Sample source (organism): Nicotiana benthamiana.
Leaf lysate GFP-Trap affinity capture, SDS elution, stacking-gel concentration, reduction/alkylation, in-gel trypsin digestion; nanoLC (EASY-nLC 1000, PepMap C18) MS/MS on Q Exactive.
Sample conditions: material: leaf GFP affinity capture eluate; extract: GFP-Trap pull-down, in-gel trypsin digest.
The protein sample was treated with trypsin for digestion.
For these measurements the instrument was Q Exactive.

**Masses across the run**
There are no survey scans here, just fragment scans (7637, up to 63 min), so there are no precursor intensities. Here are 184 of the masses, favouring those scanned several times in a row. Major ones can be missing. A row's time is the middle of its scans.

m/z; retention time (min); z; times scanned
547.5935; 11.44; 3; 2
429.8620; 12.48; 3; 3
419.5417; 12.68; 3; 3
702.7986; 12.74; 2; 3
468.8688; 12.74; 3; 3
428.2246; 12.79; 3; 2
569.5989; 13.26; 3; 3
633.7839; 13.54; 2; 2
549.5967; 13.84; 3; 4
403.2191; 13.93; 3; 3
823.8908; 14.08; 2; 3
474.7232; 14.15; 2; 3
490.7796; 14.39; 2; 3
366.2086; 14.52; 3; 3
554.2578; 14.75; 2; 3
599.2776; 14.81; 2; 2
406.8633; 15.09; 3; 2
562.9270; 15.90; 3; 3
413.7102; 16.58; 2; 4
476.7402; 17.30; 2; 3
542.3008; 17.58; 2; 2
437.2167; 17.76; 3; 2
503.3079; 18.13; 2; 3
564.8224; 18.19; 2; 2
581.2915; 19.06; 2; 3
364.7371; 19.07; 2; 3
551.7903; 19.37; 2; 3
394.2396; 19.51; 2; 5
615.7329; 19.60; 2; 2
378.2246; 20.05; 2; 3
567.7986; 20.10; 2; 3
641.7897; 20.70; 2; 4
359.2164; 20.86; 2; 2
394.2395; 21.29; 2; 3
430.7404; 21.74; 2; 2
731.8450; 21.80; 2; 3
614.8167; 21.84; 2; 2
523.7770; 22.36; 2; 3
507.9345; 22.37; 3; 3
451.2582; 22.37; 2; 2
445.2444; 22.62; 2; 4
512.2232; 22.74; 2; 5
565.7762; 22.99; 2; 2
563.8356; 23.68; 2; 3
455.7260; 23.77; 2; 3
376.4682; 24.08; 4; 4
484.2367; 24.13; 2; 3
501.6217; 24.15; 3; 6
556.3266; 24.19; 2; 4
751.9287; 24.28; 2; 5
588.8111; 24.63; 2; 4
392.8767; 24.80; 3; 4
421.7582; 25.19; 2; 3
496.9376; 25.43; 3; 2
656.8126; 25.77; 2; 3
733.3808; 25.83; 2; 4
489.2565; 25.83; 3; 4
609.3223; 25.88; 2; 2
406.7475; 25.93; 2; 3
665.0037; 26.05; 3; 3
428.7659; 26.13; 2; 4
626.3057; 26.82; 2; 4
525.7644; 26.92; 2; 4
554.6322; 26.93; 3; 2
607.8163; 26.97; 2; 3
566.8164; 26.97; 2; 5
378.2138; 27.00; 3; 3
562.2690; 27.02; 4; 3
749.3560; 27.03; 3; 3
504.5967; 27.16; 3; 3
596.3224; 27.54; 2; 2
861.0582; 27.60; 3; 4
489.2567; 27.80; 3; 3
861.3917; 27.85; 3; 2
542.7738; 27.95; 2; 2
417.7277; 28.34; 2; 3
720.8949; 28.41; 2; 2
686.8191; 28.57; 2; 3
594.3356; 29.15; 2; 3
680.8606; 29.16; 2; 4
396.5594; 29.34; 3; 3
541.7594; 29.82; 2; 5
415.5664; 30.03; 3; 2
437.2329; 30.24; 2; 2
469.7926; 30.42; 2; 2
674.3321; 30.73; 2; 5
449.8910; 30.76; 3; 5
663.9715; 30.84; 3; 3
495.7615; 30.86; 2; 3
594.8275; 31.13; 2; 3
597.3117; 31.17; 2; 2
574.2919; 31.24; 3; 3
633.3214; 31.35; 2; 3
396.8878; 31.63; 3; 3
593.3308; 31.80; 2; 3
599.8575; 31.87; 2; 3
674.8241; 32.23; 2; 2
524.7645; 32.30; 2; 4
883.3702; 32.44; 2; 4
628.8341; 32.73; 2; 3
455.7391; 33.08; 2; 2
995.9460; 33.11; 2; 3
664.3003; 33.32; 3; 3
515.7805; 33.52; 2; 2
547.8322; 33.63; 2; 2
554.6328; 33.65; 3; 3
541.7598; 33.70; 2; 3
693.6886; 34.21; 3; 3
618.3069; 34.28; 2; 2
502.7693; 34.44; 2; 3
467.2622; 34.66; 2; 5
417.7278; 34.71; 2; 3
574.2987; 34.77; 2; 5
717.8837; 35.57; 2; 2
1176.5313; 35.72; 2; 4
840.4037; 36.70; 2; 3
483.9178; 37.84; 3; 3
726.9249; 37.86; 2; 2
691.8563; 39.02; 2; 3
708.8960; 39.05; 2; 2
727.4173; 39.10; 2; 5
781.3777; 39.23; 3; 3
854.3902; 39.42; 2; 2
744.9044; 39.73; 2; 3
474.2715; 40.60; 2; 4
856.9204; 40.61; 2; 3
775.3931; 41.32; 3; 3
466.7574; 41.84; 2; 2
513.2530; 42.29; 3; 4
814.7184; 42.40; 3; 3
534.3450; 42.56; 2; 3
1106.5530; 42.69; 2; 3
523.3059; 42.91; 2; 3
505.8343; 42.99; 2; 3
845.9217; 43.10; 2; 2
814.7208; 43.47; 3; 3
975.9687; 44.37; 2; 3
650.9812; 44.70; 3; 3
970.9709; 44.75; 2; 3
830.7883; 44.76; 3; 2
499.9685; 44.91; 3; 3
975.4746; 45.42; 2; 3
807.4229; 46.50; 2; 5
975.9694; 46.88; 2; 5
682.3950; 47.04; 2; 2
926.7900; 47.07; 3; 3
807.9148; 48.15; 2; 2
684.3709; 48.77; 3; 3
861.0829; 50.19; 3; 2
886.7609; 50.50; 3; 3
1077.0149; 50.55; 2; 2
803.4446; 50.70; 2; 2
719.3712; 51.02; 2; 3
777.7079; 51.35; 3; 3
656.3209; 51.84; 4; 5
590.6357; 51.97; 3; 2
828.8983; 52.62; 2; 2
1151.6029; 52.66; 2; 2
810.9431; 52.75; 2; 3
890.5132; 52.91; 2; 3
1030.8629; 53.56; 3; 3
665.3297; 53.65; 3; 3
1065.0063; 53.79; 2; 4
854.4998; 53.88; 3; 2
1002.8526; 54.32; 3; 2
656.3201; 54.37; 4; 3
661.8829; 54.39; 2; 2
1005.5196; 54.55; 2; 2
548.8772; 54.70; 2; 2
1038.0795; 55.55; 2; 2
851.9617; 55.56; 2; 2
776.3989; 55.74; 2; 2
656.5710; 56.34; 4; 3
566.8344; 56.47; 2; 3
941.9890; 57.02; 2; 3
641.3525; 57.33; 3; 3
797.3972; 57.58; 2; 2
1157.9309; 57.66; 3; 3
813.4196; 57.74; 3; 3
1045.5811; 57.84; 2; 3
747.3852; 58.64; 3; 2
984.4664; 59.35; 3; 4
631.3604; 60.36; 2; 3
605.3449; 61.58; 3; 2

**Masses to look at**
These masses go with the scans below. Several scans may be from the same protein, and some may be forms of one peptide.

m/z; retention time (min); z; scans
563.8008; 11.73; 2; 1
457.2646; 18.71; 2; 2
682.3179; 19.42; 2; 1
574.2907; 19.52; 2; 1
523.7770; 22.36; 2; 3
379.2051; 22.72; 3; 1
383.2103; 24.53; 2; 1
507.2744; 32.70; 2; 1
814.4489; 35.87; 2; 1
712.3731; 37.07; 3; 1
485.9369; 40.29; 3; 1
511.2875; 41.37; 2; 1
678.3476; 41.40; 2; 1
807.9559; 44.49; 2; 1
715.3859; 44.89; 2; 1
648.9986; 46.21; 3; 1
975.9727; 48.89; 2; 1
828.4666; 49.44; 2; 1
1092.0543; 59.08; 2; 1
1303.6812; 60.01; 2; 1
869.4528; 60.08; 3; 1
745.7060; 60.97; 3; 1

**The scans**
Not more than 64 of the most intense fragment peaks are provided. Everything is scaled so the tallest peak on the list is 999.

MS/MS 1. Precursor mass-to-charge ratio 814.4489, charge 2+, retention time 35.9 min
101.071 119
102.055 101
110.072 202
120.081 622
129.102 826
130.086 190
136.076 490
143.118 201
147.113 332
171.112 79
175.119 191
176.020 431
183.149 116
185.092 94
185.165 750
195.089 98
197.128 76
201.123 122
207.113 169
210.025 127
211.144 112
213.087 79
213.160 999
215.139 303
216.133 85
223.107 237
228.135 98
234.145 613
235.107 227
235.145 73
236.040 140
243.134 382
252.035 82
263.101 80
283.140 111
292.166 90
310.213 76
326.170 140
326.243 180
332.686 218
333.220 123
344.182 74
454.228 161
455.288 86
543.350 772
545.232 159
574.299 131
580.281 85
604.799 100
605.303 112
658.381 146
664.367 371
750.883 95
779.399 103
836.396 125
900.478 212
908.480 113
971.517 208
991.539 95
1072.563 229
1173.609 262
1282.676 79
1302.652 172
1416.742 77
Assigned peaks: 147.113 = y1, 234.145 = y2, 543.350 = y5, 658.381 = y6, 900.478 = y8, 971.517 = y9, 1072.563 = y10, 1173.609 = y11, 1302.652 = y12, 213.160 = b2, 326.243 = b3, 455.288 = b4, 129.102 = y1-H2O, 130.086 = y1-NH3, 216.133 = y2-H2O, 185.165 = a2, 310.213 = int PLV, 326.170 = int DPL, 344.182 = int IET, 454.228 = int QDPL, 101.071 = immonium Q, 102.055 = immonium E
What it could be:
#1 LVIETTANQDPLVSK: confident

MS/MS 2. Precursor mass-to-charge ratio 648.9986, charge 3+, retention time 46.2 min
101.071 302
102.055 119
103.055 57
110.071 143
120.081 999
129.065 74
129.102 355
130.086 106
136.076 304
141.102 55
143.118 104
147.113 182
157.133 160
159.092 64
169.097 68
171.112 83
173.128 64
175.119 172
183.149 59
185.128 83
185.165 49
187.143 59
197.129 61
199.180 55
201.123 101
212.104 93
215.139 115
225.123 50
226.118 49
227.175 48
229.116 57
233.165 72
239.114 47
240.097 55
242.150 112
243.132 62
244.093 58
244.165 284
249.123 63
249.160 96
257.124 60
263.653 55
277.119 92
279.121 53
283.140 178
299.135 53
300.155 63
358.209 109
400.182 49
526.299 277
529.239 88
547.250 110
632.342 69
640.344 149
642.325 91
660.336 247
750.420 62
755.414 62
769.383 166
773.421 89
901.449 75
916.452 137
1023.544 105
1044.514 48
Assigned peaks: 147.113 = y1, 244.165 = y2, 358.209 = y3, 526.299 = y5, 263.653 = y5^2, 640.344 = y6, 769.383 = y7, 916.452 = y8, 1044.514 = y9, 400.182 = b4, 547.250 = b5, 660.336 = b6, 773.421 = b7, 129.102 = y1-H2O, 130.086 = y1-NH3, 529.239 = b5-H2O, 642.325 = b6-H2O, 755.414 = b7-H2O, 171.112 = a2, 632.342 = a6, 141.102 = int PA-CO, 169.097 = int PA, 199.180 = int IL-CO, 212.104 = int PN, 227.175 = int IL, 242.150 = int LQ, 244.093 = int EN, 249.123 = int FE-CO, 257.124 = int QQ, 277.119 = int FE, 283.140 = int NPA, 299.135 = int PNS, 101.071 = immonium Q, 102.055 = immonium E, 120.081 = immonium F
What it could be:
#1 TPNSFILQQFENPANPK: confident

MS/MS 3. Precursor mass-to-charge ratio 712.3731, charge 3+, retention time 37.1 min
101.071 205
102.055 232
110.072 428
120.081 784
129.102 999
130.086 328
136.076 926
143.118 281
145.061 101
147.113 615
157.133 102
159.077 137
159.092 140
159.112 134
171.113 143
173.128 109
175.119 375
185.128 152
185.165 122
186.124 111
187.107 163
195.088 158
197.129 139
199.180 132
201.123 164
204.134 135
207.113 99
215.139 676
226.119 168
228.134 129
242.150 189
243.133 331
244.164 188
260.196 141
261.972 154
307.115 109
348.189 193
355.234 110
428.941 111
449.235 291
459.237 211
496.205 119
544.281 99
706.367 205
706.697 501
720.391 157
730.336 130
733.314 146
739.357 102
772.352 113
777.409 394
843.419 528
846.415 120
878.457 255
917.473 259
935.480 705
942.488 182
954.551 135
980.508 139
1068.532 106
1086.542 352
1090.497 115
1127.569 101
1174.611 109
Assigned peaks: 147.113 = y1, 204.134 = y2, 348.189 = y4, 449.235 = y5, 720.391 = y8, 777.409 = y9, 878.457 = y10, 935.480 = y11, 145.061 = b2, 730.336 = b8, 843.419 = b9, 942.488 = b10, 1086.542 = b12, 129.102 = y1-H2O, 130.086 = y1-NH3, 186.124 = y2-H2O, 187.107 = y2-NH3, 917.473 = y11-H2O, 459.237 = y11-H2O^2, 1174.611 = y14-H2O, 1068.532 = b12-H2O, 706.367 = prec-NH3^3, 228.134 = int GIG, 706.697 = prec-NH3^3 isotope
What it could be:
#1 GSN[Deamidated]GKVDALVSGIGTGGTITGSGK via the M+1 peak: probable

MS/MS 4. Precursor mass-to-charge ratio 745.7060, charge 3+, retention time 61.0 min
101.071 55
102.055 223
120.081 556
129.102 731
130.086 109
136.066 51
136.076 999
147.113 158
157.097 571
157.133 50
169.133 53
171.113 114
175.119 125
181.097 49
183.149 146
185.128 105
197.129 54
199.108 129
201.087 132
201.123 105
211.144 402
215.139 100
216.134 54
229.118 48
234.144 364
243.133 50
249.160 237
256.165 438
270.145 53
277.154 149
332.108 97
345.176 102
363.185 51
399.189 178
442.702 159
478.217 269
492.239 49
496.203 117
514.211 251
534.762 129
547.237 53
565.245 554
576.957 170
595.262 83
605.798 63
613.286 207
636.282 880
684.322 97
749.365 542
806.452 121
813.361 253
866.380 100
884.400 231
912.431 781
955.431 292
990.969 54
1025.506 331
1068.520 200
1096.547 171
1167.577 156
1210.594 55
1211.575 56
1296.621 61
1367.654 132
Assigned peaks: 147.113 = y1, 234.144 = y2, 363.185 = y3, 478.217 = y4, 565.245 = y5, 636.282 = y6, 749.365 = y7, 912.431 = y8, 1025.506 = y9, 1096.547 = y10, 1167.577 = y11, 1296.621 = y12, 1367.654 = y13, 157.097 = b2, 256.165 = b3, 1068.520 = b11, 1210.594 = b13, 130.086 = y1-NH3, 216.134 = y2-H2O, 345.176 = y3-H2O, 547.237 = y5-H2O, 129.102 = a2, 157.133 = int AL-CO, 169.133 = int VP-CO, 171.113 = int VA, 181.097 = int PT-H2O, 185.128 = int AL, 197.129 = int VP, 199.108 = int PT, 201.087 = int AE, 249.160 = int LY-CO, 270.145 = int PTA, 277.154 = int LY, 332.108 = int SDE, 399.189 = int PTAE, 514.211 = int PTAED, 102.055 = immonium E, 136.076 = immonium Y
What it could be:
#1 GVVPTAEDVAEAALYLASDESK: confident

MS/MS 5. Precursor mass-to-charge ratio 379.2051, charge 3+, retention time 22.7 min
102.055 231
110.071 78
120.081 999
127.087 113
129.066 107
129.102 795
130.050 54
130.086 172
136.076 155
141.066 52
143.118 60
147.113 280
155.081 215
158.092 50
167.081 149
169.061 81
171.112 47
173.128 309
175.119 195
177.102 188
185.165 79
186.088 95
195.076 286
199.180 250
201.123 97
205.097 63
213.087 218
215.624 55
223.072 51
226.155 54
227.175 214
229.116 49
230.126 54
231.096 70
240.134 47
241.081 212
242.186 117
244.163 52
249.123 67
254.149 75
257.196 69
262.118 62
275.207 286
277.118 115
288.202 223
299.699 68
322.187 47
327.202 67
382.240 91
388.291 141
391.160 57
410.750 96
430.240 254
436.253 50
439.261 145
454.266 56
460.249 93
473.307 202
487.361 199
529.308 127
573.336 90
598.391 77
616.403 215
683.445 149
Assigned peaks: 147.113 = y1, 275.207 = y2, 388.291 = y3, 487.361 = y4, 616.403 = y5, 382.240 = y6^2, 410.750 = y7^2, 439.261 = y8^2, 129.102 = y1-H2O, 130.086 = y1-NH3, 257.196 = y2-H2O, 598.391 = y5-H2O, 299.699 = y5-H2O^2, 241.081 = b2-H2O, 102.055 = a1, 231.096 = a2, 262.118 = int GGF, 391.160 = int EGGF, 120.081 = immonium F
What it could be:
#1 EEGGFEVIKK: confident

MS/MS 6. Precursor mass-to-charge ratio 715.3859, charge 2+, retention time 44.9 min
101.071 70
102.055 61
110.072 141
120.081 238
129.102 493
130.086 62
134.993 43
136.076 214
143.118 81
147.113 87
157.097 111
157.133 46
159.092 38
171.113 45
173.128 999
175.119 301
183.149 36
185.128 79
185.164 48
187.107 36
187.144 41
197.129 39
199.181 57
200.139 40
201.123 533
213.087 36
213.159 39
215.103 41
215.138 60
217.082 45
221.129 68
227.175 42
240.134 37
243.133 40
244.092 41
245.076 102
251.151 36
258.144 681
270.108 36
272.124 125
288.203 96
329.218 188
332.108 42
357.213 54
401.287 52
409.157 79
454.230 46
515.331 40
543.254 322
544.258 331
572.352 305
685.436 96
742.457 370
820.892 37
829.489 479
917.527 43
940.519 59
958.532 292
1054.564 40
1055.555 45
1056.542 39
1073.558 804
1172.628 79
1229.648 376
Assigned peaks: 175.119 = y1, 288.203 = y2, 401.287 = y3, 515.331 = y4, 572.352 = y5, 685.436 = y6, 742.457 = y7, 829.489 = y8, 958.532 = y9, 1073.558 = y10, 1172.628 = y11, 1229.648 = y12, 201.123 = b2, 258.144 = b3, 357.213 = b4, 940.519 = y9-H2O, 1055.555 = y10-H2O, 240.134 = b3-H2O, 454.230 = b5-H2O, 173.128 = a2, 329.218 = a4, 129.102 = int GV-CO, 143.118 = int LG-CO, 157.097 = int GV, 171.113 = int LG, 187.107 = int VD-CO, 199.181 = int LI-CO, 215.103 = int VD, 217.082 = int ES, 227.175 = int LI, 245.076 = int DE, 272.124 = int GVD, 332.108 = int DES, 102.055 = immonium E
What it could be:
#1 SLGVDESGLGNLIR: confident

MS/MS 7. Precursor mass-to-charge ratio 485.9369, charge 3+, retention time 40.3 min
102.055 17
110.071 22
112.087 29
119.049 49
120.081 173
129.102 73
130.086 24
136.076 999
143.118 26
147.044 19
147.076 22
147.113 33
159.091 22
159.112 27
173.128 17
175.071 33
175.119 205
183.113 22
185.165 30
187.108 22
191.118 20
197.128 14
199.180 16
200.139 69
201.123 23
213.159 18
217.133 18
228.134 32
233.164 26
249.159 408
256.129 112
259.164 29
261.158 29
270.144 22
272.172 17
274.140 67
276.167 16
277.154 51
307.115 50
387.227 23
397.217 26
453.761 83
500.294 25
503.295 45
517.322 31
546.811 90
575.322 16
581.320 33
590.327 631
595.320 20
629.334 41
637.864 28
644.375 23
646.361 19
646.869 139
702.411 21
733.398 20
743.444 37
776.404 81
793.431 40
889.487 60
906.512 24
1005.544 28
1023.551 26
Assigned peaks: 175.119 = y1, 517.322 = y4, 259.164 = y4^2, 646.361 = y5, 793.431 = y6, 397.217 = y6^2, 906.512 = y7, 453.761 = y7^2, 503.295 = y8^2, 546.811 = y9^2, 590.327 = y10^2, 646.869 = y11^2, 277.154 = b2, 500.294 = y4-NH3, 629.334 = y5-NH3, 776.404 = y6-NH3, 889.487 = y7-NH3, 581.320 = y10-H2O^2, 637.864 = y11-H2O^2, 249.159 = a2, 147.076 = int SS-CO, 159.112 = int SV-CO, 173.128 = int LS-CO, 175.071 = int SS, 183.113 = int LS-H2O, 185.165 = int VL-CO, 187.108 = int SV, 201.123 = int LS, 213.159 = int VL, 233.164 = int LF-CO, 256.129 = int SSV-H2O, 261.158 = int LF, 274.140 = int SSV, 387.227 = int LSSV, 102.055 = immonium E, 112.087 = immonium R-NH3, 120.081 = immonium F, 136.076 = immonium Y
What it could be:
#1 YLSSVLFESVRR: confident

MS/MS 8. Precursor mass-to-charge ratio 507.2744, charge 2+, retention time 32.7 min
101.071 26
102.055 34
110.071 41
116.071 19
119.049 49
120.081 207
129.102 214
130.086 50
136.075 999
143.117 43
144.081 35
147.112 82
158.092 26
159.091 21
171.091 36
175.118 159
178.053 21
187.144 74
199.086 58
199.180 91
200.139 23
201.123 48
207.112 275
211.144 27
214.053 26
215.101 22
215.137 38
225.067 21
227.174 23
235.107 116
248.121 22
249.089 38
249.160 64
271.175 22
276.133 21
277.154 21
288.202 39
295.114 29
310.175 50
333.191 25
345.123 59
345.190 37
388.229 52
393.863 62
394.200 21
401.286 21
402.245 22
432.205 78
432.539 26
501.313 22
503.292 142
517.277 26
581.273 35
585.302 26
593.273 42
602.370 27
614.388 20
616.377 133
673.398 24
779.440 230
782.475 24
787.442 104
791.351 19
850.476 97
Assigned peaks: 175.118 = y1, 288.202 = y2, 402.245 = y3, 503.292 = y4, 616.377 = y5, 779.440 = y6, 850.476 = y7, 235.107 = b2, 158.092 = y1-NH3, 271.175 = y2-NH3, 207.112 = a2, 187.144 = int LT-CO, 215.137 = int LT, 249.160 = int YL-CO, 277.154 = int YL, 136.075 = immonium Y
What it could be:
#1 YAYLTNIR: confident

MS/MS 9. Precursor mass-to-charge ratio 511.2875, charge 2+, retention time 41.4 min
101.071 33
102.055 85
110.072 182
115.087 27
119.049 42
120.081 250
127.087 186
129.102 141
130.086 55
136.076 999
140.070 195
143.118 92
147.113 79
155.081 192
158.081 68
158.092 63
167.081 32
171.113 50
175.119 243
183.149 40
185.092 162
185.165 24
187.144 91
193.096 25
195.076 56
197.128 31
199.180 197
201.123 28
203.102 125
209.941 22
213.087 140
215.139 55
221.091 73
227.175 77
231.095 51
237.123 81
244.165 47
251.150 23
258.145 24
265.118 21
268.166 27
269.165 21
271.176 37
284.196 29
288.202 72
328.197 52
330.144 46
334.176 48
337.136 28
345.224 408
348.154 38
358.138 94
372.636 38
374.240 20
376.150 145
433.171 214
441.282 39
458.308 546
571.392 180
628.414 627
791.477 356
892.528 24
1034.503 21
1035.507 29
Assigned peaks: 175.119 = y1, 288.202 = y2, 345.224 = y3, 458.308 = y4, 571.392 = y5, 628.414 = y6, 791.477 = y7, 892.528 = y8, 231.095 = b2, 158.092 = y1-NH3, 271.176 = y2-NH3, 328.197 = y3-NH3, 441.282 = y4-NH3, 213.087 = b2-H2O, 376.150 = b3-H2O, 433.171 = b4-H2O, 102.055 = a1, 203.102 = a2, 143.118 = int GL-CO, 171.113 = int GL, 193.096 = int YG-CO, 199.180 = int LL-CO, 221.091 = int YG, 227.175 = int LL, 237.123 = int TY-CO, 265.118 = int TY, 284.196 = int GLL, 334.176 = int YGL, 136.076 = immonium Y
What it could be:
#1 ETYGLLGLR: confident

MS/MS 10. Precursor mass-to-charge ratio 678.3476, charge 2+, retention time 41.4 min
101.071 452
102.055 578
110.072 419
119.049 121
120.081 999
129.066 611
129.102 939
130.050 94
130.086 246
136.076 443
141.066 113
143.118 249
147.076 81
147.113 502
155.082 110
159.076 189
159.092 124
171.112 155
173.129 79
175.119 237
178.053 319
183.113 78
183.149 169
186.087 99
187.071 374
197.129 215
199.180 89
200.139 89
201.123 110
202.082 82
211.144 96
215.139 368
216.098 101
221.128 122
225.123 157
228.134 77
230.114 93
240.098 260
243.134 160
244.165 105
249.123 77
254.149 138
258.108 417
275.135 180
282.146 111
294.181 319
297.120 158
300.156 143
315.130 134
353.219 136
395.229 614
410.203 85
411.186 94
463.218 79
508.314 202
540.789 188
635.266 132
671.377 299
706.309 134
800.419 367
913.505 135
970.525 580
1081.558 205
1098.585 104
Assigned peaks: 147.113 = y1, 294.181 = y2, 395.229 = y3, 508.314 = y4, 671.377 = y5, 800.419 = y6, 913.505 = y7, 970.525 = y8, 1098.585 = y9, 129.066 = b2, 258.108 = b3, 129.102 = y1-H2O, 130.086 = y1-NH3, 1081.558 = y9-NH3, 540.789 = y9-H2O^2, 240.098 = b3-H2O, 101.071 = a2, 230.114 = a3, 143.118 = int GL-CO, 159.076 = int GE-CO, 171.112 = int GL, 186.087 = int QG, 187.071 = int GE, 197.129 = int IT-H2O, 215.139 = int IT, 221.128 = int TF-CO, 225.123 = int LE-H2O, 243.134 = int LE, 249.123 = int TF, 282.146 = int GLE-H2O, 297.120 = int GEQ-H2O, 300.156 = int GLE, 315.130 = int GEQ, 463.218 = int GLEY, 102.055 = immonium E, 120.081 = immonium F, 136.076 = immonium Y
What it could be:
#1 AGEQGLEYITFK: confident

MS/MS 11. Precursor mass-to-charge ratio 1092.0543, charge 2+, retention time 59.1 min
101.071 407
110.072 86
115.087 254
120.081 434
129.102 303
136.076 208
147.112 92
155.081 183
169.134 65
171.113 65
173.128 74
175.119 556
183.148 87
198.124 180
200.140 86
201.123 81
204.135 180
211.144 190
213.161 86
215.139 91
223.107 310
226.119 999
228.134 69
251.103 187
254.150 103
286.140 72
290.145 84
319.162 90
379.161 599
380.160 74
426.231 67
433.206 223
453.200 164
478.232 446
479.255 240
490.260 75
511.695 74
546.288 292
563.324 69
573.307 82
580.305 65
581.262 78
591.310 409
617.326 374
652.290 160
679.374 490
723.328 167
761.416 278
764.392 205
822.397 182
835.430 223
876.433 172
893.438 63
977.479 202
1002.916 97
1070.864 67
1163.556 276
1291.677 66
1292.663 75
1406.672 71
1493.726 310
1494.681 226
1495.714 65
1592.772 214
Assigned peaks: 147.112 = y1, 204.135 = y2, 319.162 = y3, 433.206 = y4, 546.288 = y5, 617.326 = y6, 764.392 = y7, 835.430 = y8, 1291.677 = y13, 1406.672 = y14, 1493.726 = y15, 1592.772 = y16, 251.103 = b2, 379.161 = b3, 478.232 = b4, 591.310 = b5, 129.102 = y1-H2O, 573.307 = b5-H2O, 223.107 = a2, 101.071 = immonium Q, 120.081 = immonium F, 136.076 = immonium Y
What it could be:
#1 SYQVLVSDAANSLAFALNDGK: confident

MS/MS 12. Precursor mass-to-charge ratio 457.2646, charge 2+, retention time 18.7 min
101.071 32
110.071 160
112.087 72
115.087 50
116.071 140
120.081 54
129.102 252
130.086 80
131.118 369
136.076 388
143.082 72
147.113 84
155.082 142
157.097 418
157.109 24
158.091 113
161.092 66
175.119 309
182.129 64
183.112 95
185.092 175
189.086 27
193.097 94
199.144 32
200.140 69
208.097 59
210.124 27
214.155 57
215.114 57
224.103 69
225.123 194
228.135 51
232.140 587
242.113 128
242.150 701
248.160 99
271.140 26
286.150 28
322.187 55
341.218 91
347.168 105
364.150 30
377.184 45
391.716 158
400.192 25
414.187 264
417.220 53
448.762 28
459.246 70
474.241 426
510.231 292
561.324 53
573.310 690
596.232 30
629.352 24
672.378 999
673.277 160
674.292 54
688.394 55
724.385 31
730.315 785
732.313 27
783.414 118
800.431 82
Assigned peaks: 175.119 = y1, 232.140 = y2, 417.220 = y4, 474.241 = y5, 573.310 = y6, 672.378 = y7, 800.431 = y8, 242.150 = b2, 341.218 = b3, 157.109 = y1-H2O, 158.091 = y1-NH3, 215.114 = y2-NH3, 286.150 = y3-NH3, 400.192 = y4-NH3, 783.414 = y8-NH3, 225.123 = b2-NH3, 214.155 = a2, 129.102 = int VG-CO, 157.097 = int VG, 199.144 = int VV, 200.140 = int QV-CO, 228.135 = int QV, 271.140 = int VGN, 101.071 = immonium Q, 112.087 = immonium R-NH3
What it could be:
#1 IQVVGNAGR: confident
Probably co-isolated: SPGYYDGR (2+), giving 185.092 = b2, 242.113 = b3, 347.168 = y3, 510.231 = y4, 730.315 = y6

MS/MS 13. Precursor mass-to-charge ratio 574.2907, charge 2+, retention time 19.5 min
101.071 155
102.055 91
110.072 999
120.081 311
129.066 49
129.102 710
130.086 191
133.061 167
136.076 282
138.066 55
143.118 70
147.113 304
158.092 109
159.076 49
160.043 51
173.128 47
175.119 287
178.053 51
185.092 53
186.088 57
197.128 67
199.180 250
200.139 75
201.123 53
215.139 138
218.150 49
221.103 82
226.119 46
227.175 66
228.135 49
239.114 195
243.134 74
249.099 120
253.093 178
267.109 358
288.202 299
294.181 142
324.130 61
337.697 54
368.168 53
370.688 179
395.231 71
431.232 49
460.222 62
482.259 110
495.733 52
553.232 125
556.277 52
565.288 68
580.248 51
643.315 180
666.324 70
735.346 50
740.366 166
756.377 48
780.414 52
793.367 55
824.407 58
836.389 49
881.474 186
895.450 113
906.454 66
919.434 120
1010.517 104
Assigned peaks: 147.113 = y1, 294.181 = y2, 395.231 = y3, 482.259 = y4, 780.414 = y7, 881.474 = y8, 1010.517 = y9, 267.109 = b2, 553.232 = b5, 666.324 = b6, 129.102 = y1-H2O, 130.086 = y1-NH3, 249.099 = b2-H2O, 735.346 = b7-H2O, 368.168 = b7-H2O^2, 836.389 = b8-H2O, 239.114 = a2, 565.288 = prec-H2O^2, 158.092 = int AN-CO, 173.128 = int IS-CO, 186.088 = int AN, 200.139 = int NI-CO, 201.123 = int IS, 228.135 = int NI, 102.055 = immonium E, 110.072 = immonium H, 120.081 = immonium F
What it could be:
#1 HETANISTFK: confident

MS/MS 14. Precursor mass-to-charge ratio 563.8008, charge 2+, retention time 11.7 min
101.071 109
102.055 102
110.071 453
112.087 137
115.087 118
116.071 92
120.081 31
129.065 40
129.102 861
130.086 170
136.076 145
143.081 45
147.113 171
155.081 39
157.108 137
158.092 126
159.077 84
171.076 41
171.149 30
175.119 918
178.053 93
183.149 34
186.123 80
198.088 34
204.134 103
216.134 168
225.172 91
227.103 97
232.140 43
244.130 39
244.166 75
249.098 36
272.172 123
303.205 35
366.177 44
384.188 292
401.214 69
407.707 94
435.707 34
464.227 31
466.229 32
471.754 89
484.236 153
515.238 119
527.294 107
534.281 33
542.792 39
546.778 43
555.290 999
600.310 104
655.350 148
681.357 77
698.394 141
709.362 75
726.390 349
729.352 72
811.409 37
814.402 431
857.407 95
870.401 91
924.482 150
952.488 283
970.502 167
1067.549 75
Assigned peaks: 175.119 = y1, 401.214 = y3, 600.310 = y5, 729.352 = y6, 857.407 = y7, 970.502 = y8, 527.294 = b4, 655.350 = b5, 726.390 = b6, 952.488 = b8, 157.108 = y1-H2O, 158.092 = y1-NH3, 384.188 = y3-NH3, 709.362 = b6-NH3, 698.394 = a6, 555.290 = prec-NH3^2, 227.103 = int PE, 101.071 = immonium Q, 102.055 = immonium E, 112.087 = immonium R-NH3
What it could be:
#1 RLQEQAPER: confident

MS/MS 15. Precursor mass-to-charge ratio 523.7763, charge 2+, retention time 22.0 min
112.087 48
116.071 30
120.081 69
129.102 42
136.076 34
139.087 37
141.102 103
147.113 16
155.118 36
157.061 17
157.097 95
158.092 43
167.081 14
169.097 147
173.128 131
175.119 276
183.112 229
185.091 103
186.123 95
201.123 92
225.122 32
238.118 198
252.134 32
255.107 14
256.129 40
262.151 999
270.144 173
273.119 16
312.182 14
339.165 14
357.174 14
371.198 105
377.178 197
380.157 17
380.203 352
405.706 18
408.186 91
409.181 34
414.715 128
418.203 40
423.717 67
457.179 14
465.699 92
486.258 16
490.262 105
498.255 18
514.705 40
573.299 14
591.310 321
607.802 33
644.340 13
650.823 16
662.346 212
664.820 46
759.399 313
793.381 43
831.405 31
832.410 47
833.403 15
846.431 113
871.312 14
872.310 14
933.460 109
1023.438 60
Assigned peaks: none
What it could be: not identified

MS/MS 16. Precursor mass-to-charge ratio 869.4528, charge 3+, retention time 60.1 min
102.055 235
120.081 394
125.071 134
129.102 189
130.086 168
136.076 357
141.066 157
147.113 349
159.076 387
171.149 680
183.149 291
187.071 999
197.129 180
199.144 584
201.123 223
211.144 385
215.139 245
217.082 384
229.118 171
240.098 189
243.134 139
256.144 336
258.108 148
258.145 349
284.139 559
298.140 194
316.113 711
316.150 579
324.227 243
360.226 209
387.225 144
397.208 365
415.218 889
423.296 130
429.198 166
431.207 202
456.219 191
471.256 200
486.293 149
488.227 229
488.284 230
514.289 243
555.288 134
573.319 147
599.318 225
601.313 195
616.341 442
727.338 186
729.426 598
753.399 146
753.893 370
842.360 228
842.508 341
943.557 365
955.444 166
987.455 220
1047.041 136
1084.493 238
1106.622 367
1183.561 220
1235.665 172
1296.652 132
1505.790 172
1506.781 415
Assigned peaks: 147.113 = y1, 360.226 = y3, 488.284 = y4, 616.341 = y5, 729.426 = y6, 842.508 = y7, 943.557 = y8, 1106.622 = y9, 1235.665 = y10, 1047.041 = y17^2, 199.144 = b2, 415.218 = b4, 514.289 = b5, 129.102 = y1-H2O, 130.086 = y1-NH3, 471.256 = y4-NH3, 599.318 = y5-NH3, 397.208 = b4-H2O, 171.149 = a2, 387.225 = a4, 486.293 = a5, 298.140 = int VSE-H2O, 316.150 = int VSE, 431.207 = int PWF, 488.227 = int PWFG, 601.313 = int PWFGI, 102.055 = immonium E, 120.081 = immonium F, 136.076 = immonium Y
What it could be:
#1 VVSEVPWFGIEQEYTLLQQNVK: confident

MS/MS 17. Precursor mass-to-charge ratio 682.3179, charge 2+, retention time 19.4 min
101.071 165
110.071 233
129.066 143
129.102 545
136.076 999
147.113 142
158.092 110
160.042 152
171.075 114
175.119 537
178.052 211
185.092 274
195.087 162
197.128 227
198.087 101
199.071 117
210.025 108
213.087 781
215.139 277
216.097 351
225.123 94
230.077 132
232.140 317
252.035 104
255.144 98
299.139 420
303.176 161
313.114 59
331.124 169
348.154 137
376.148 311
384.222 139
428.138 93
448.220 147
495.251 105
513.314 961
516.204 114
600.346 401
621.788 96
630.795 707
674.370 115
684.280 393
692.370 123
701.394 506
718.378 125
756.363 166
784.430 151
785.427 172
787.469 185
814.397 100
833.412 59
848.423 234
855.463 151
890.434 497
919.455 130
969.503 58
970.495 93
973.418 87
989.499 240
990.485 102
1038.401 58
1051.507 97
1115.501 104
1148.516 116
Assigned peaks: 175.119 = y1, 232.140 = y2, 303.176 = y3, 513.314 = y5, 600.346 = y6, 701.394 = y7, 848.423 = y8, 216.097 = b2, 331.124 = b3, 516.204 = b5, 158.092 = y1-NH3, 784.430 = y8-CH4SO, 855.463 = y9-CH4SO, 969.503 = y10-CH4SO, 198.087 = b2-H2O, 199.071 = b2-NH3, 313.114 = b3-H2O, 428.138 = b4-NH3
What it could be:
#1 TNDNAM[Oxidation]TSPLAGR: confident

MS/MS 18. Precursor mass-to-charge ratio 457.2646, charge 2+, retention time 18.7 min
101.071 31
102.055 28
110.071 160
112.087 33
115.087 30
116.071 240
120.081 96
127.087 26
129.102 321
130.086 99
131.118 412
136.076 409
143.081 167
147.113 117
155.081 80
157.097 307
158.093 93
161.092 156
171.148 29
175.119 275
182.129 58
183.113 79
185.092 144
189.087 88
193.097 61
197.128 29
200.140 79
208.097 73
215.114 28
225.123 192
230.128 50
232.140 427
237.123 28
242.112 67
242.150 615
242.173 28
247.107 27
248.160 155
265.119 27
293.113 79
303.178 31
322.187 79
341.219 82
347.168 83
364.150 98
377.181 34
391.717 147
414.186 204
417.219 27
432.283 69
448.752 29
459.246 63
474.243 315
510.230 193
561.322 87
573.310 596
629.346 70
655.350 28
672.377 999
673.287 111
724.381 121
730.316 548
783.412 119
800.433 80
Same precursor as scan 12 and at about the same time. Recurring here: that scan's b3, y1, y2, y4, y5, y6, y7 and y8.
Assigned peaks: 175.119 = y1, 232.140 = y2, 303.178 = y3, 417.219 = y4, 474.243 = y5, 573.310 = y6, 672.377 = y7, 800.433 = y8, 242.150 = b2, 341.219 = b3, 158.093 = y1-NH3, 215.114 = y2-NH3, 655.350 = y7-NH3, 783.412 = y8-NH3, 225.123 = b2-NH3, 448.752 = prec-NH3^2, 129.102 = int VG-CO, 157.097 = int VG, 101.071 = immonium Q, 112.087 = immonium R-NH3
What it could be:
#1 IQVVGNAGR: confident
Probably co-isolated: SPGYYDGR (2+), giving 185.092 = b2, 242.112 = b3, 347.168 = y3, 510.230 = y4, 730.316 = y6

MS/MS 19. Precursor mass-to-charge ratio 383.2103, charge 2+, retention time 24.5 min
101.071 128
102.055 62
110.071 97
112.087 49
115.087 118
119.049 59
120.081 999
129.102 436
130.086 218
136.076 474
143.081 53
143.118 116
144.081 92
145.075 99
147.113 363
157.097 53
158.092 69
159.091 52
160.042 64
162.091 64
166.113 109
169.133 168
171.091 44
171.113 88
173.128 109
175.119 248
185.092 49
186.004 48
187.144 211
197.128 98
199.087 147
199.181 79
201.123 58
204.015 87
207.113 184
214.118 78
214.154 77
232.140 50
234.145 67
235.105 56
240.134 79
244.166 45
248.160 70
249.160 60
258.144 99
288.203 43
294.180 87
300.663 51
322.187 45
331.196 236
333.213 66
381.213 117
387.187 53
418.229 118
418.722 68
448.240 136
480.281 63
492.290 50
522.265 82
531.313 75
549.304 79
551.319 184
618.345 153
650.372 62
Assigned peaks: 147.113 = y1, 234.145 = y2, 331.196 = y3, 418.229 = y4, 531.313 = y5, 618.345 = y6, 235.105 = b2, 129.102 = y1-H2O, 130.086 = y1-NH3, 207.113 = a2, 120.081 = immonium F
What it could be:
#1 FSLSPSK: confident

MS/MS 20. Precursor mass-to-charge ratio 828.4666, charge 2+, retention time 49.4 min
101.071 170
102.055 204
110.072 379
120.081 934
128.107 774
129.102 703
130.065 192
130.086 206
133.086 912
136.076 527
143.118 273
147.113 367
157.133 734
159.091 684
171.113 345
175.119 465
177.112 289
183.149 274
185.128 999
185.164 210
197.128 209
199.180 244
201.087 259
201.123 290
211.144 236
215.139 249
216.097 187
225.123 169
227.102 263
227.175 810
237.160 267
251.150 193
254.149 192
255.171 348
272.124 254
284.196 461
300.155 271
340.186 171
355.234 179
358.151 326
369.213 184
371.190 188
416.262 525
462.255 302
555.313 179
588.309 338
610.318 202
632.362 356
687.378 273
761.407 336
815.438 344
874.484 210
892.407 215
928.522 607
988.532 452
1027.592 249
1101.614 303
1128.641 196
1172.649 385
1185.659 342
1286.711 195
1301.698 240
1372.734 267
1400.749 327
Assigned peaks: none
What it could be: no reliable match

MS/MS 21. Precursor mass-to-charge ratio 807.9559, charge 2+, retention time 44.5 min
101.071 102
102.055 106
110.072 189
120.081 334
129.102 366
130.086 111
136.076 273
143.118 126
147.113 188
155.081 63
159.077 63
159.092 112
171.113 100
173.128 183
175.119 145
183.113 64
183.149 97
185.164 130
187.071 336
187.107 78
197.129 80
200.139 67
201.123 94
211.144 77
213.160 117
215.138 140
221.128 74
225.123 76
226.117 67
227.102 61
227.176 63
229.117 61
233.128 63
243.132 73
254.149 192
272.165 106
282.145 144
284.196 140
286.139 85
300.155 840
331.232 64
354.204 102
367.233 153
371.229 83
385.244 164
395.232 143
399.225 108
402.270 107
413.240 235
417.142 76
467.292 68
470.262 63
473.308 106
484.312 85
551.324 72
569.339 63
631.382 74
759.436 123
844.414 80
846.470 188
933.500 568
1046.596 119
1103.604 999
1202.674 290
Assigned peaks: 147.113 = y1, 331.232 = y3, 402.270 = y4, 473.308 = y5, 631.382 = y7, 759.436 = y9, 846.470 = y10, 933.500 = y11, 1103.604 = y13, 1202.674 = y14, 187.071 = b2, 300.155 = b3, 413.240 = b4, 129.102 = y1-H2O, 130.086 = y1-NH3, 385.244 = y4-NH3, 282.145 = b3-H2O, 395.232 = b4-H2O, 551.324 = b6-H2O, 102.055 = a1, 159.077 = a2, 143.118 = int GL-CO, 171.113 = int GL, 173.128 = int IS-CO, 183.113 = int IS-H2O, 185.164 = int LV-CO, 201.123 = int IS, 213.160 = int LV, 227.176 = int LL, 284.196 = int GLL
What it could be:
#1 EGLLVGISSGASAAAAIK: confident

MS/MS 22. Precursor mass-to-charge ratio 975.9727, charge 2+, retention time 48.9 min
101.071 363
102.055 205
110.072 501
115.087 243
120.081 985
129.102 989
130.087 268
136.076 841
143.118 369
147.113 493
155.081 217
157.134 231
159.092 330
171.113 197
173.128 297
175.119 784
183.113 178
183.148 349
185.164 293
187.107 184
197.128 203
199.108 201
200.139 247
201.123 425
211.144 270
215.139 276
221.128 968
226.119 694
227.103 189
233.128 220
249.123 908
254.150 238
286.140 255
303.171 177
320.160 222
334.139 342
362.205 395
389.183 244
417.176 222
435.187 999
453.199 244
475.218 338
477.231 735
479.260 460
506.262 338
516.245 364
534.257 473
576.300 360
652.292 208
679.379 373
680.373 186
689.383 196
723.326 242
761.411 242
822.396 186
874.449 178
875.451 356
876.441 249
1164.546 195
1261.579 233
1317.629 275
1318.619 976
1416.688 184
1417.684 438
Assigned peaks: none
What it could be: unidentified

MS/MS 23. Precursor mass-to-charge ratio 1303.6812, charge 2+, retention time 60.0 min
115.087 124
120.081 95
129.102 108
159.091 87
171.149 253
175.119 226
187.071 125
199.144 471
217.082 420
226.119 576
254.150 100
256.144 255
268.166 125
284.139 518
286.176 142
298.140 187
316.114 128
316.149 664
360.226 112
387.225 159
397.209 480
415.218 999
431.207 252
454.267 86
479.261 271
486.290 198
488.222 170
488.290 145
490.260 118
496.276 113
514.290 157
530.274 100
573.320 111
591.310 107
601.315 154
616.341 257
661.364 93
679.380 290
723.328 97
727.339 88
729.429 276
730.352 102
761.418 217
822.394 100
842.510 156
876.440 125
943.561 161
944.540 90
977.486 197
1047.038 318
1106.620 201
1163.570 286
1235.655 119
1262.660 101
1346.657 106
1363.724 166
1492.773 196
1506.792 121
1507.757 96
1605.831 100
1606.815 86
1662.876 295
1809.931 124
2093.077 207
Same neutral mass as scan 16, in a different charge state and at about the same time. Recurring here: scan 16's y4, y5, y6, y7, y8, y9, y10 and y17^2.
Assigned peaks: 360.226 = y3, 488.290 = y4, 616.341 = y5, 729.429 = y6, 842.510 = y7, 943.561 = y8, 1106.620 = y9, 1235.655 = y10, 1363.724 = y11, 1492.773 = y12, 1605.831 = y13, 1662.876 = y14, 1809.931 = y15, 2093.077 = y17, 1047.038 = y17^2, 199.144 = b2, 286.176 = b3, 415.218 = b4, 514.290 = b5, 129.102 = y1-H2O, 268.166 = b3-H2O, 397.209 = b4-H2O, 496.276 = b5-H2O, 171.149 = a2, 387.225 = a4, 486.290 = a5, 217.082 = int SE, 256.144 = int PW-CO, 284.139 = int PW, 298.140 = int VSE-H2O, 316.149 = int VSE, 431.207 = int PWF, 530.274 = int VPWF, 601.315 = int PWFGI, 730.352 = int PWFGIE, 120.081 = immonium F, 159.091 = immonium W
What it could be:
#1 VVSEVPWFGIEQEYTLLQQNVK: confident

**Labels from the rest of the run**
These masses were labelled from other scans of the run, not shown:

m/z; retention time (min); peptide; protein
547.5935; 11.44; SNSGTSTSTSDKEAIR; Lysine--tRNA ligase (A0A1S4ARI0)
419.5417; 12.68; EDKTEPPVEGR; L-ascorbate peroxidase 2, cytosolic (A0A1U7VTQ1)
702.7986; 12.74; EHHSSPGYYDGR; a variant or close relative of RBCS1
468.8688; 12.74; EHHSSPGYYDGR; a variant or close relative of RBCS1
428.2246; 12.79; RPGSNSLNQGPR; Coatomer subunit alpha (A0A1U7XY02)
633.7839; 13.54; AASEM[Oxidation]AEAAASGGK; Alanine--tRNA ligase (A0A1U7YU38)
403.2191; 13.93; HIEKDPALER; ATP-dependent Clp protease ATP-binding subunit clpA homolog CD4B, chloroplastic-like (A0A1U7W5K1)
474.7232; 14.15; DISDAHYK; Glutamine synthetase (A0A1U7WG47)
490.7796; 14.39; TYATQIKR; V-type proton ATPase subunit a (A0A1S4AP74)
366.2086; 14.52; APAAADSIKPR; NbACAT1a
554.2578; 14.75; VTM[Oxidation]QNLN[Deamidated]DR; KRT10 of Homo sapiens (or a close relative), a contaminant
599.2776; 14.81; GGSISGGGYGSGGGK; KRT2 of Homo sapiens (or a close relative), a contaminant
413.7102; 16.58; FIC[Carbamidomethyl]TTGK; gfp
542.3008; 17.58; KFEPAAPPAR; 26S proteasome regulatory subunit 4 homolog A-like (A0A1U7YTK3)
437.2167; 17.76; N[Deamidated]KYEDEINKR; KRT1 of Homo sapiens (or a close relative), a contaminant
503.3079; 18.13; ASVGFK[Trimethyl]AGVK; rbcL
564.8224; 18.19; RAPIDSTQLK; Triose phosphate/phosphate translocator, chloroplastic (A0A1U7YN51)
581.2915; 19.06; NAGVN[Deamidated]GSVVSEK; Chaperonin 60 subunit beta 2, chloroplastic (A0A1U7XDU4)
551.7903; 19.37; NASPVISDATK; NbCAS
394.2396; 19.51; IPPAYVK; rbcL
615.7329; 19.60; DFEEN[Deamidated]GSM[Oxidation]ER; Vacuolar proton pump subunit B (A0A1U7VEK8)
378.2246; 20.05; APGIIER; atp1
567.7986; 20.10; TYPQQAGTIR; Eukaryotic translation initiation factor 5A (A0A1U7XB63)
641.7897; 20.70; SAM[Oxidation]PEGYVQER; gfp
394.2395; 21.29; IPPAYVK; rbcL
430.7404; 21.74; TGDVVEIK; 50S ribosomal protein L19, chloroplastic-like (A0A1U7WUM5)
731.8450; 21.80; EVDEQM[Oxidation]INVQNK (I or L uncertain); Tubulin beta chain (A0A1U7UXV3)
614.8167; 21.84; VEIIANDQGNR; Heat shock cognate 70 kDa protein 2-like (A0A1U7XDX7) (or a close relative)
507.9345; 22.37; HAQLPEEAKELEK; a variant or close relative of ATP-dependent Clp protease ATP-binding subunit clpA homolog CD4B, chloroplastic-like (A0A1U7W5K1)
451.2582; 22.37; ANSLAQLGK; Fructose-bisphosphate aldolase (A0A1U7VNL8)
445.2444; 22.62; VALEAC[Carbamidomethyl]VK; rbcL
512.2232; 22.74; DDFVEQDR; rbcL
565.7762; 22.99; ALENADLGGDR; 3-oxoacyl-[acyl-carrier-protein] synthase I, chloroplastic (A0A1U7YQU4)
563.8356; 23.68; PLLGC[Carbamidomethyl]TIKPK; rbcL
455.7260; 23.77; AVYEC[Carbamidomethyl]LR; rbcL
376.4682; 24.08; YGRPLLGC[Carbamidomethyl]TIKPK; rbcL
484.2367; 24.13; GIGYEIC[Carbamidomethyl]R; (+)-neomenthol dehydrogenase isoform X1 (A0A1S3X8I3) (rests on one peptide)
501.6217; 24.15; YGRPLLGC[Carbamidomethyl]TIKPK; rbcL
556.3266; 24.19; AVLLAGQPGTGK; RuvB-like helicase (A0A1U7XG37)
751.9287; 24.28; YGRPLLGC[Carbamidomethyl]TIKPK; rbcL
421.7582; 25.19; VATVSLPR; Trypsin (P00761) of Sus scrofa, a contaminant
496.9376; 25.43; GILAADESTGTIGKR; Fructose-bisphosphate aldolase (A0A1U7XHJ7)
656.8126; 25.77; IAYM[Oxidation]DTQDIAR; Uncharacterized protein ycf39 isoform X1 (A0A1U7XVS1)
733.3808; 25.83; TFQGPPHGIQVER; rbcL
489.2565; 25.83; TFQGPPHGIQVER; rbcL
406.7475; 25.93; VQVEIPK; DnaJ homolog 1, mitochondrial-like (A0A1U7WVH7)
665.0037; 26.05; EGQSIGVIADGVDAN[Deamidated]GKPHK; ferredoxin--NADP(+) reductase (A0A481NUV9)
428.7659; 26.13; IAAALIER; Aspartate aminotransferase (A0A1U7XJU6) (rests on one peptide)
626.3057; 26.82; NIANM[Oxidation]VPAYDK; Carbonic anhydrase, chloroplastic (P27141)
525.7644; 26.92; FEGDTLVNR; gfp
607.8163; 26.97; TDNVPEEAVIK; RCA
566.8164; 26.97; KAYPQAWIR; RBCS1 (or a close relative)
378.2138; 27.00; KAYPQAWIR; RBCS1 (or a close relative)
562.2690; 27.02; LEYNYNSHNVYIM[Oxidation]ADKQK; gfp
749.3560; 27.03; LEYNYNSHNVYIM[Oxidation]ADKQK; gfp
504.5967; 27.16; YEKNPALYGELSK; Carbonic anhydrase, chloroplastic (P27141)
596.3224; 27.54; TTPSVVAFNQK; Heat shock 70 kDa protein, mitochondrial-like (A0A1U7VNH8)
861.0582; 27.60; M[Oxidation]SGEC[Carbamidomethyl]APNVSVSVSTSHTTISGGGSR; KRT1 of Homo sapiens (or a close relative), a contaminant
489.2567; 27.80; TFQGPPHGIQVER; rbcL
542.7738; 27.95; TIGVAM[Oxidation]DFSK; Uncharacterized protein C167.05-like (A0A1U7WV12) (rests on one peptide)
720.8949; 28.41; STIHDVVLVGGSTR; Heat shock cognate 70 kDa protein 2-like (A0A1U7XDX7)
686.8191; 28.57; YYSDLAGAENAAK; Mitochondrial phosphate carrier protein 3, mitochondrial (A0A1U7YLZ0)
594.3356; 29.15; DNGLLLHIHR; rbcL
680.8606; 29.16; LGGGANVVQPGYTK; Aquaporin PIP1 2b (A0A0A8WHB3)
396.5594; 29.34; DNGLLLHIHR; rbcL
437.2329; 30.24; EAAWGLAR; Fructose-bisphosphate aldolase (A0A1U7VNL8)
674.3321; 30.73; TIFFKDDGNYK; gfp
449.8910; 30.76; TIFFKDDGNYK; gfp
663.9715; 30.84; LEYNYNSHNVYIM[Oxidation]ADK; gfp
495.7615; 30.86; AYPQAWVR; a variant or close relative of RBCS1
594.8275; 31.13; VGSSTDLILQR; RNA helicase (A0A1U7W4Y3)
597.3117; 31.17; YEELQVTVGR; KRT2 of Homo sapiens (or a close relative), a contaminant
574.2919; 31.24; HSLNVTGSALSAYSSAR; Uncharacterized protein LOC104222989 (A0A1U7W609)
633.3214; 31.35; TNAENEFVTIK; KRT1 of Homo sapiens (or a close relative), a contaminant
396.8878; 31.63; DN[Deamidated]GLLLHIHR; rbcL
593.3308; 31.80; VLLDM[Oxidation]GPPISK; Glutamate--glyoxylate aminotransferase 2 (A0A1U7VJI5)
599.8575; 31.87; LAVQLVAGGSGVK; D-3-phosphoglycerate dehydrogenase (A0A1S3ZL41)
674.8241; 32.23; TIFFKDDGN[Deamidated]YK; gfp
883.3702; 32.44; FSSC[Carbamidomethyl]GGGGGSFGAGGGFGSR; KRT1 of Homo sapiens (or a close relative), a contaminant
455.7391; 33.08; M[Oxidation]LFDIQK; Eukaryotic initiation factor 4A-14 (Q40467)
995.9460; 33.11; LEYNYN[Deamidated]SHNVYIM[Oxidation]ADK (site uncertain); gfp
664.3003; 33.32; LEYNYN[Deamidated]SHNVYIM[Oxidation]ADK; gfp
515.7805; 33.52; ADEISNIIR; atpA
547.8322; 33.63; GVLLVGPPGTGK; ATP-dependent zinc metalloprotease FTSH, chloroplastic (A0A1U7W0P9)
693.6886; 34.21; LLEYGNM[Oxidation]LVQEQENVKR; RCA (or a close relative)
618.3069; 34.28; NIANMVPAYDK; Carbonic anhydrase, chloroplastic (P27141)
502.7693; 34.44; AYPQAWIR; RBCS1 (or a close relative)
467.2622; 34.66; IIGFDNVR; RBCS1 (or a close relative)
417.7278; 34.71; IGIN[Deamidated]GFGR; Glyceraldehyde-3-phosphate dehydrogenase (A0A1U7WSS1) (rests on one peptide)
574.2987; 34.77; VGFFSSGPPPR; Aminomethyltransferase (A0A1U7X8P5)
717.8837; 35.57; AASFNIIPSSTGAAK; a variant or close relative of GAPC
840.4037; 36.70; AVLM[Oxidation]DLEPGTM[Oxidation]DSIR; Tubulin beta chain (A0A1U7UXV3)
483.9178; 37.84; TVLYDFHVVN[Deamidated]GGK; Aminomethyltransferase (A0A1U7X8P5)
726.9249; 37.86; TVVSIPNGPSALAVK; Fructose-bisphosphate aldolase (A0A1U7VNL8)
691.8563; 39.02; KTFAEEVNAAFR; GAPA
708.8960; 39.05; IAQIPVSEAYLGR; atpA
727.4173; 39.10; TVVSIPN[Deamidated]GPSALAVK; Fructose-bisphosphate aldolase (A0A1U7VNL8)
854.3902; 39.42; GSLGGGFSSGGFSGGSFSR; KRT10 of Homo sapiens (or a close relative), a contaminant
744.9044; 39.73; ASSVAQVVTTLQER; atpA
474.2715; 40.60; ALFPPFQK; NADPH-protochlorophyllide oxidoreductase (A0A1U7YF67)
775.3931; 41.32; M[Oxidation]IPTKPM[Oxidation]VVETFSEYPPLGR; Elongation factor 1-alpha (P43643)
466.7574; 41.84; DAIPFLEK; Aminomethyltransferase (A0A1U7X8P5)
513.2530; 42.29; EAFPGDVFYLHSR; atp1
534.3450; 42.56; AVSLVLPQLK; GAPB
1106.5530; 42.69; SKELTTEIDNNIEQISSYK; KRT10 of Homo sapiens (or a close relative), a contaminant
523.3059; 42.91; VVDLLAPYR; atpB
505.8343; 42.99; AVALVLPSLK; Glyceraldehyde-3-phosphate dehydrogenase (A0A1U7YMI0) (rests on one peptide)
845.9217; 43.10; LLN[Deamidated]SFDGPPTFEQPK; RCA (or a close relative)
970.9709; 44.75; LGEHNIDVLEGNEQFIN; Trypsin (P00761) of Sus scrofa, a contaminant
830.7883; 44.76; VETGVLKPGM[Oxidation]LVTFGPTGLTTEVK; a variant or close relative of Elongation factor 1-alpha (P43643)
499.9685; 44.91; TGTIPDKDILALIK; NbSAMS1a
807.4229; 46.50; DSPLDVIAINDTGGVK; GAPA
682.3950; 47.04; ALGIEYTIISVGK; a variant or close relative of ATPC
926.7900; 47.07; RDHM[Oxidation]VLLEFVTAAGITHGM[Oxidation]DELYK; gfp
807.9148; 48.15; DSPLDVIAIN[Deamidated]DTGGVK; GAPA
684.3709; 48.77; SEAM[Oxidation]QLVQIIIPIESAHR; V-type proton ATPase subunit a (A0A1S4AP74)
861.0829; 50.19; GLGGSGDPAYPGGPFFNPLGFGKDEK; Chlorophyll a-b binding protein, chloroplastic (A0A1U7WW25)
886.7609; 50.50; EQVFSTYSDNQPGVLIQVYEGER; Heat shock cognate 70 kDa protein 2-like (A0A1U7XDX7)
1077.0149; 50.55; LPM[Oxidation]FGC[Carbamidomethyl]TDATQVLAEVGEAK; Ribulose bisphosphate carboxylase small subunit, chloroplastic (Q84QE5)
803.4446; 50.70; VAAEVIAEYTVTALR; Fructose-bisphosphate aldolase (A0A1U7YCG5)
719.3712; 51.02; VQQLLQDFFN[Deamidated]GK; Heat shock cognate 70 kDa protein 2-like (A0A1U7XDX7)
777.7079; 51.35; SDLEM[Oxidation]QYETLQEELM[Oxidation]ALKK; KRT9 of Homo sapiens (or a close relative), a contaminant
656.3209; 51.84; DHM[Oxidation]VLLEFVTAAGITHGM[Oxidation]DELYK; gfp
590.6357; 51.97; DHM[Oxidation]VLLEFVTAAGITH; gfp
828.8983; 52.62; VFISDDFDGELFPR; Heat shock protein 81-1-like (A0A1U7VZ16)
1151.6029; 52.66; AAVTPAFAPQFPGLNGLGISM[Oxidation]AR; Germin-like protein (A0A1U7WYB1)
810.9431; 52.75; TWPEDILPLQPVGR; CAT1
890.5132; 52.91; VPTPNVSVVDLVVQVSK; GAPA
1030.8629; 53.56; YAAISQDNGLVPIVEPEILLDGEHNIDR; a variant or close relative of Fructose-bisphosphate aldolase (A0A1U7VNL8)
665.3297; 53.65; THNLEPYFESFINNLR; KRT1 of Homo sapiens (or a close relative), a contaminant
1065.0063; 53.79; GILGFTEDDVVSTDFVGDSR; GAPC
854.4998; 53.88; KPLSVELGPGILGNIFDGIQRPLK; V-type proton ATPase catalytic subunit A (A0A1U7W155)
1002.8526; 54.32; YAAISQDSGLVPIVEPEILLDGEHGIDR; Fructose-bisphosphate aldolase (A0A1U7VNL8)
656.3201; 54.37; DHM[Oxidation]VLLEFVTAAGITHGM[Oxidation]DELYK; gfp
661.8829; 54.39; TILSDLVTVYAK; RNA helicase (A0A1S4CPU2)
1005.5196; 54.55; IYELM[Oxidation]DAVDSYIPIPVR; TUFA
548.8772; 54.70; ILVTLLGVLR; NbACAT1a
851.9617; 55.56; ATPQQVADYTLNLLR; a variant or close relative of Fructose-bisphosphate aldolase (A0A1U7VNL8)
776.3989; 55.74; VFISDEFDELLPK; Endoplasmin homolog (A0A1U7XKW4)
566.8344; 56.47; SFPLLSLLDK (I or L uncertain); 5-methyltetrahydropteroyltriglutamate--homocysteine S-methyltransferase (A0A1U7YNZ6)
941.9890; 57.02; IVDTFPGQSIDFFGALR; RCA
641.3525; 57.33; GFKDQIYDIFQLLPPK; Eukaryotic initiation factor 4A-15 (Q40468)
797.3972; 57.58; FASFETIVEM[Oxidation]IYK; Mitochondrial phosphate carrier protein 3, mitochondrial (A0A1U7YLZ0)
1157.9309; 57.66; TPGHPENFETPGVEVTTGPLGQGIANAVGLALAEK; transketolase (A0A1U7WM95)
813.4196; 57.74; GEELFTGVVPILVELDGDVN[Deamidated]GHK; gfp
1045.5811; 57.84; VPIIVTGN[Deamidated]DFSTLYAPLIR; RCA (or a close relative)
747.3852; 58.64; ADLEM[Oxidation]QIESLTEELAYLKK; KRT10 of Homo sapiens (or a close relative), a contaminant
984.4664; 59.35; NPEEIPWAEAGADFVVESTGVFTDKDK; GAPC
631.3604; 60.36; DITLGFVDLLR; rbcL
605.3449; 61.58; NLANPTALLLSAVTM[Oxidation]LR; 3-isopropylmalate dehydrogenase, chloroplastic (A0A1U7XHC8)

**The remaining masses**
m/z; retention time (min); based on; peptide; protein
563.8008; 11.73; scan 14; RLQEQAPER; Legumin B-like (A0A1U7VJB0)
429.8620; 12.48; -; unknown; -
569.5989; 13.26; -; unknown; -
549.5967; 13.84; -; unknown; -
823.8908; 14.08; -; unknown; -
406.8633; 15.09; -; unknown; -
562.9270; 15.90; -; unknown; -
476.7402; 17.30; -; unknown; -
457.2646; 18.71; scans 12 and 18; IQVVGNAGR; Legumin B-like (A0A1U7VJB0)
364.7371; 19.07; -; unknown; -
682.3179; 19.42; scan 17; TNDNAM[Oxidation]TSPLAGR; Legumin B-like (A0A1U7VJB0)
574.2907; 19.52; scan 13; HETANISTFK; a variant or close relative of Glutamine synthetase (A0A1U7WG47)
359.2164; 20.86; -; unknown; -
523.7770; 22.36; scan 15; unknown; -
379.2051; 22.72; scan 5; EEGGFEVIKK; Glutamine synthetase (A0A1U7WG47)
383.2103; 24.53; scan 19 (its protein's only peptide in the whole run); FSLSPSK; 4-(cytidine 5'-diphospho)-2-C-methyl-D-erythritol kinase (A0A1U7Y4L8) (rests on one peptide)
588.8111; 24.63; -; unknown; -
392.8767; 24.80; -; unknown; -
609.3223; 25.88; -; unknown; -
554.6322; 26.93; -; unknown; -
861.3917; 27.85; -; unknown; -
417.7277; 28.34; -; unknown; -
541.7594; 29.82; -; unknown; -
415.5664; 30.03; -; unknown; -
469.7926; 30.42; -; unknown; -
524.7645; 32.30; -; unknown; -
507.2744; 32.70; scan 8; YAYLTNIR; 3'-N-debenzoyl-2'-deoxytaxol N-benzoyltransferase-like (A0A1U7XP11)
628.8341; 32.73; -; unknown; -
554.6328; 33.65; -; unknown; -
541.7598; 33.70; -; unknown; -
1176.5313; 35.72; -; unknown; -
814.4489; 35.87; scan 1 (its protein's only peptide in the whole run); LVIETTANQDPLVSK; Superoxide dismutase (A0A1U7XGG2) (rests on one peptide)
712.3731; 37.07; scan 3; GSN[Deamidated]GKVDALVSGIGTGGTITGSGK via the M+1 peak; Cysteine synthase (A0A1U7X0M4)
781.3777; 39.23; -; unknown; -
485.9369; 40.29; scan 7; YLSSVLFESVRR; Cysteine synthase (A0A1U7X0M4)
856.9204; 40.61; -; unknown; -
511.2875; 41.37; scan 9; ETYGLLGLR; Obg-like ATPase 1 (A0A1U7YRC2)
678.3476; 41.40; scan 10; AGEQGLEYITFK; Legumin B-like (A0A1U7VJB0)
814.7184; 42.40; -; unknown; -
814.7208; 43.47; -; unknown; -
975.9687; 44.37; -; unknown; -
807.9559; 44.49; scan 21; EGLLVGISSGASAAAAIK; Cysteine synthase (A0A1U7X0M4)
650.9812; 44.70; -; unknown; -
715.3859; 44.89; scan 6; SLGVDESGLGNLIR; Obg-like ATPase 1 (A0A1U7YRC2)
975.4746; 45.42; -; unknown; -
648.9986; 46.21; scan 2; TPNSFILQQFENPANPK; Cysteine synthase (A0A1U7X0M4)
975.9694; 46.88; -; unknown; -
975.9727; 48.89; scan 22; unknown; -
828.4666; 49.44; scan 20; unknown; -
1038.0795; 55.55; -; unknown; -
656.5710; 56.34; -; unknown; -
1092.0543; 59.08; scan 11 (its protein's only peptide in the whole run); SYQVLVSDAANSLAFALNDGK; Protein LOW PSII ACCUMULATION 3, chloroplastic (A0A1U7VEL9) (rests on one peptide)
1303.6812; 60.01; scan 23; VVSEVPWFGIEQEYTLLQQNVK; Glutamine synthetase (A0A1U7WG47)
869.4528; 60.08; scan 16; VVSEVPWFGIEQEYTLLQQNVK; Glutamine synthetase (A0A1U7WG47)
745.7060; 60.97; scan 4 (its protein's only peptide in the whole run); GVVPTAEDVAEAALYLASDESK; Secoisolariciresinol dehydrogenase-like (A0A1U7W1Q3) (rests on one peptide)

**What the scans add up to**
- Scans 2, 3, 7 and 21: 4 peptides of Cysteine synthase (LOC104232801, A0A1U7X0M4, Nicotiana sylvestris). These scans cover residues 241-257, 270-293, 364-381 and 404-415 of its 424 residues.
- Scans 5, 13, 16 and 23: 3 peptides of Glutamine synthetase (LOC104223804, A0A1U7WG47, Nicotiana sylvestris) or of its close relatives.
- Scans 6 and 9: 2 peptides of Obg-like ATPase 1 (LOC104249722, A0A1U7YRC2, Nicotiana sylvestris). These scans cover residues 313-335 of its 418 residues.
- Scans 10, 12, 14, 17 and 18: 4 peptides of Legumin B-like (LOC104216613, A0A1U7VJB0, Nicotiana sylvestris). These scans cover residues 267-275, 394-402 and 427-451 of its 499 residues.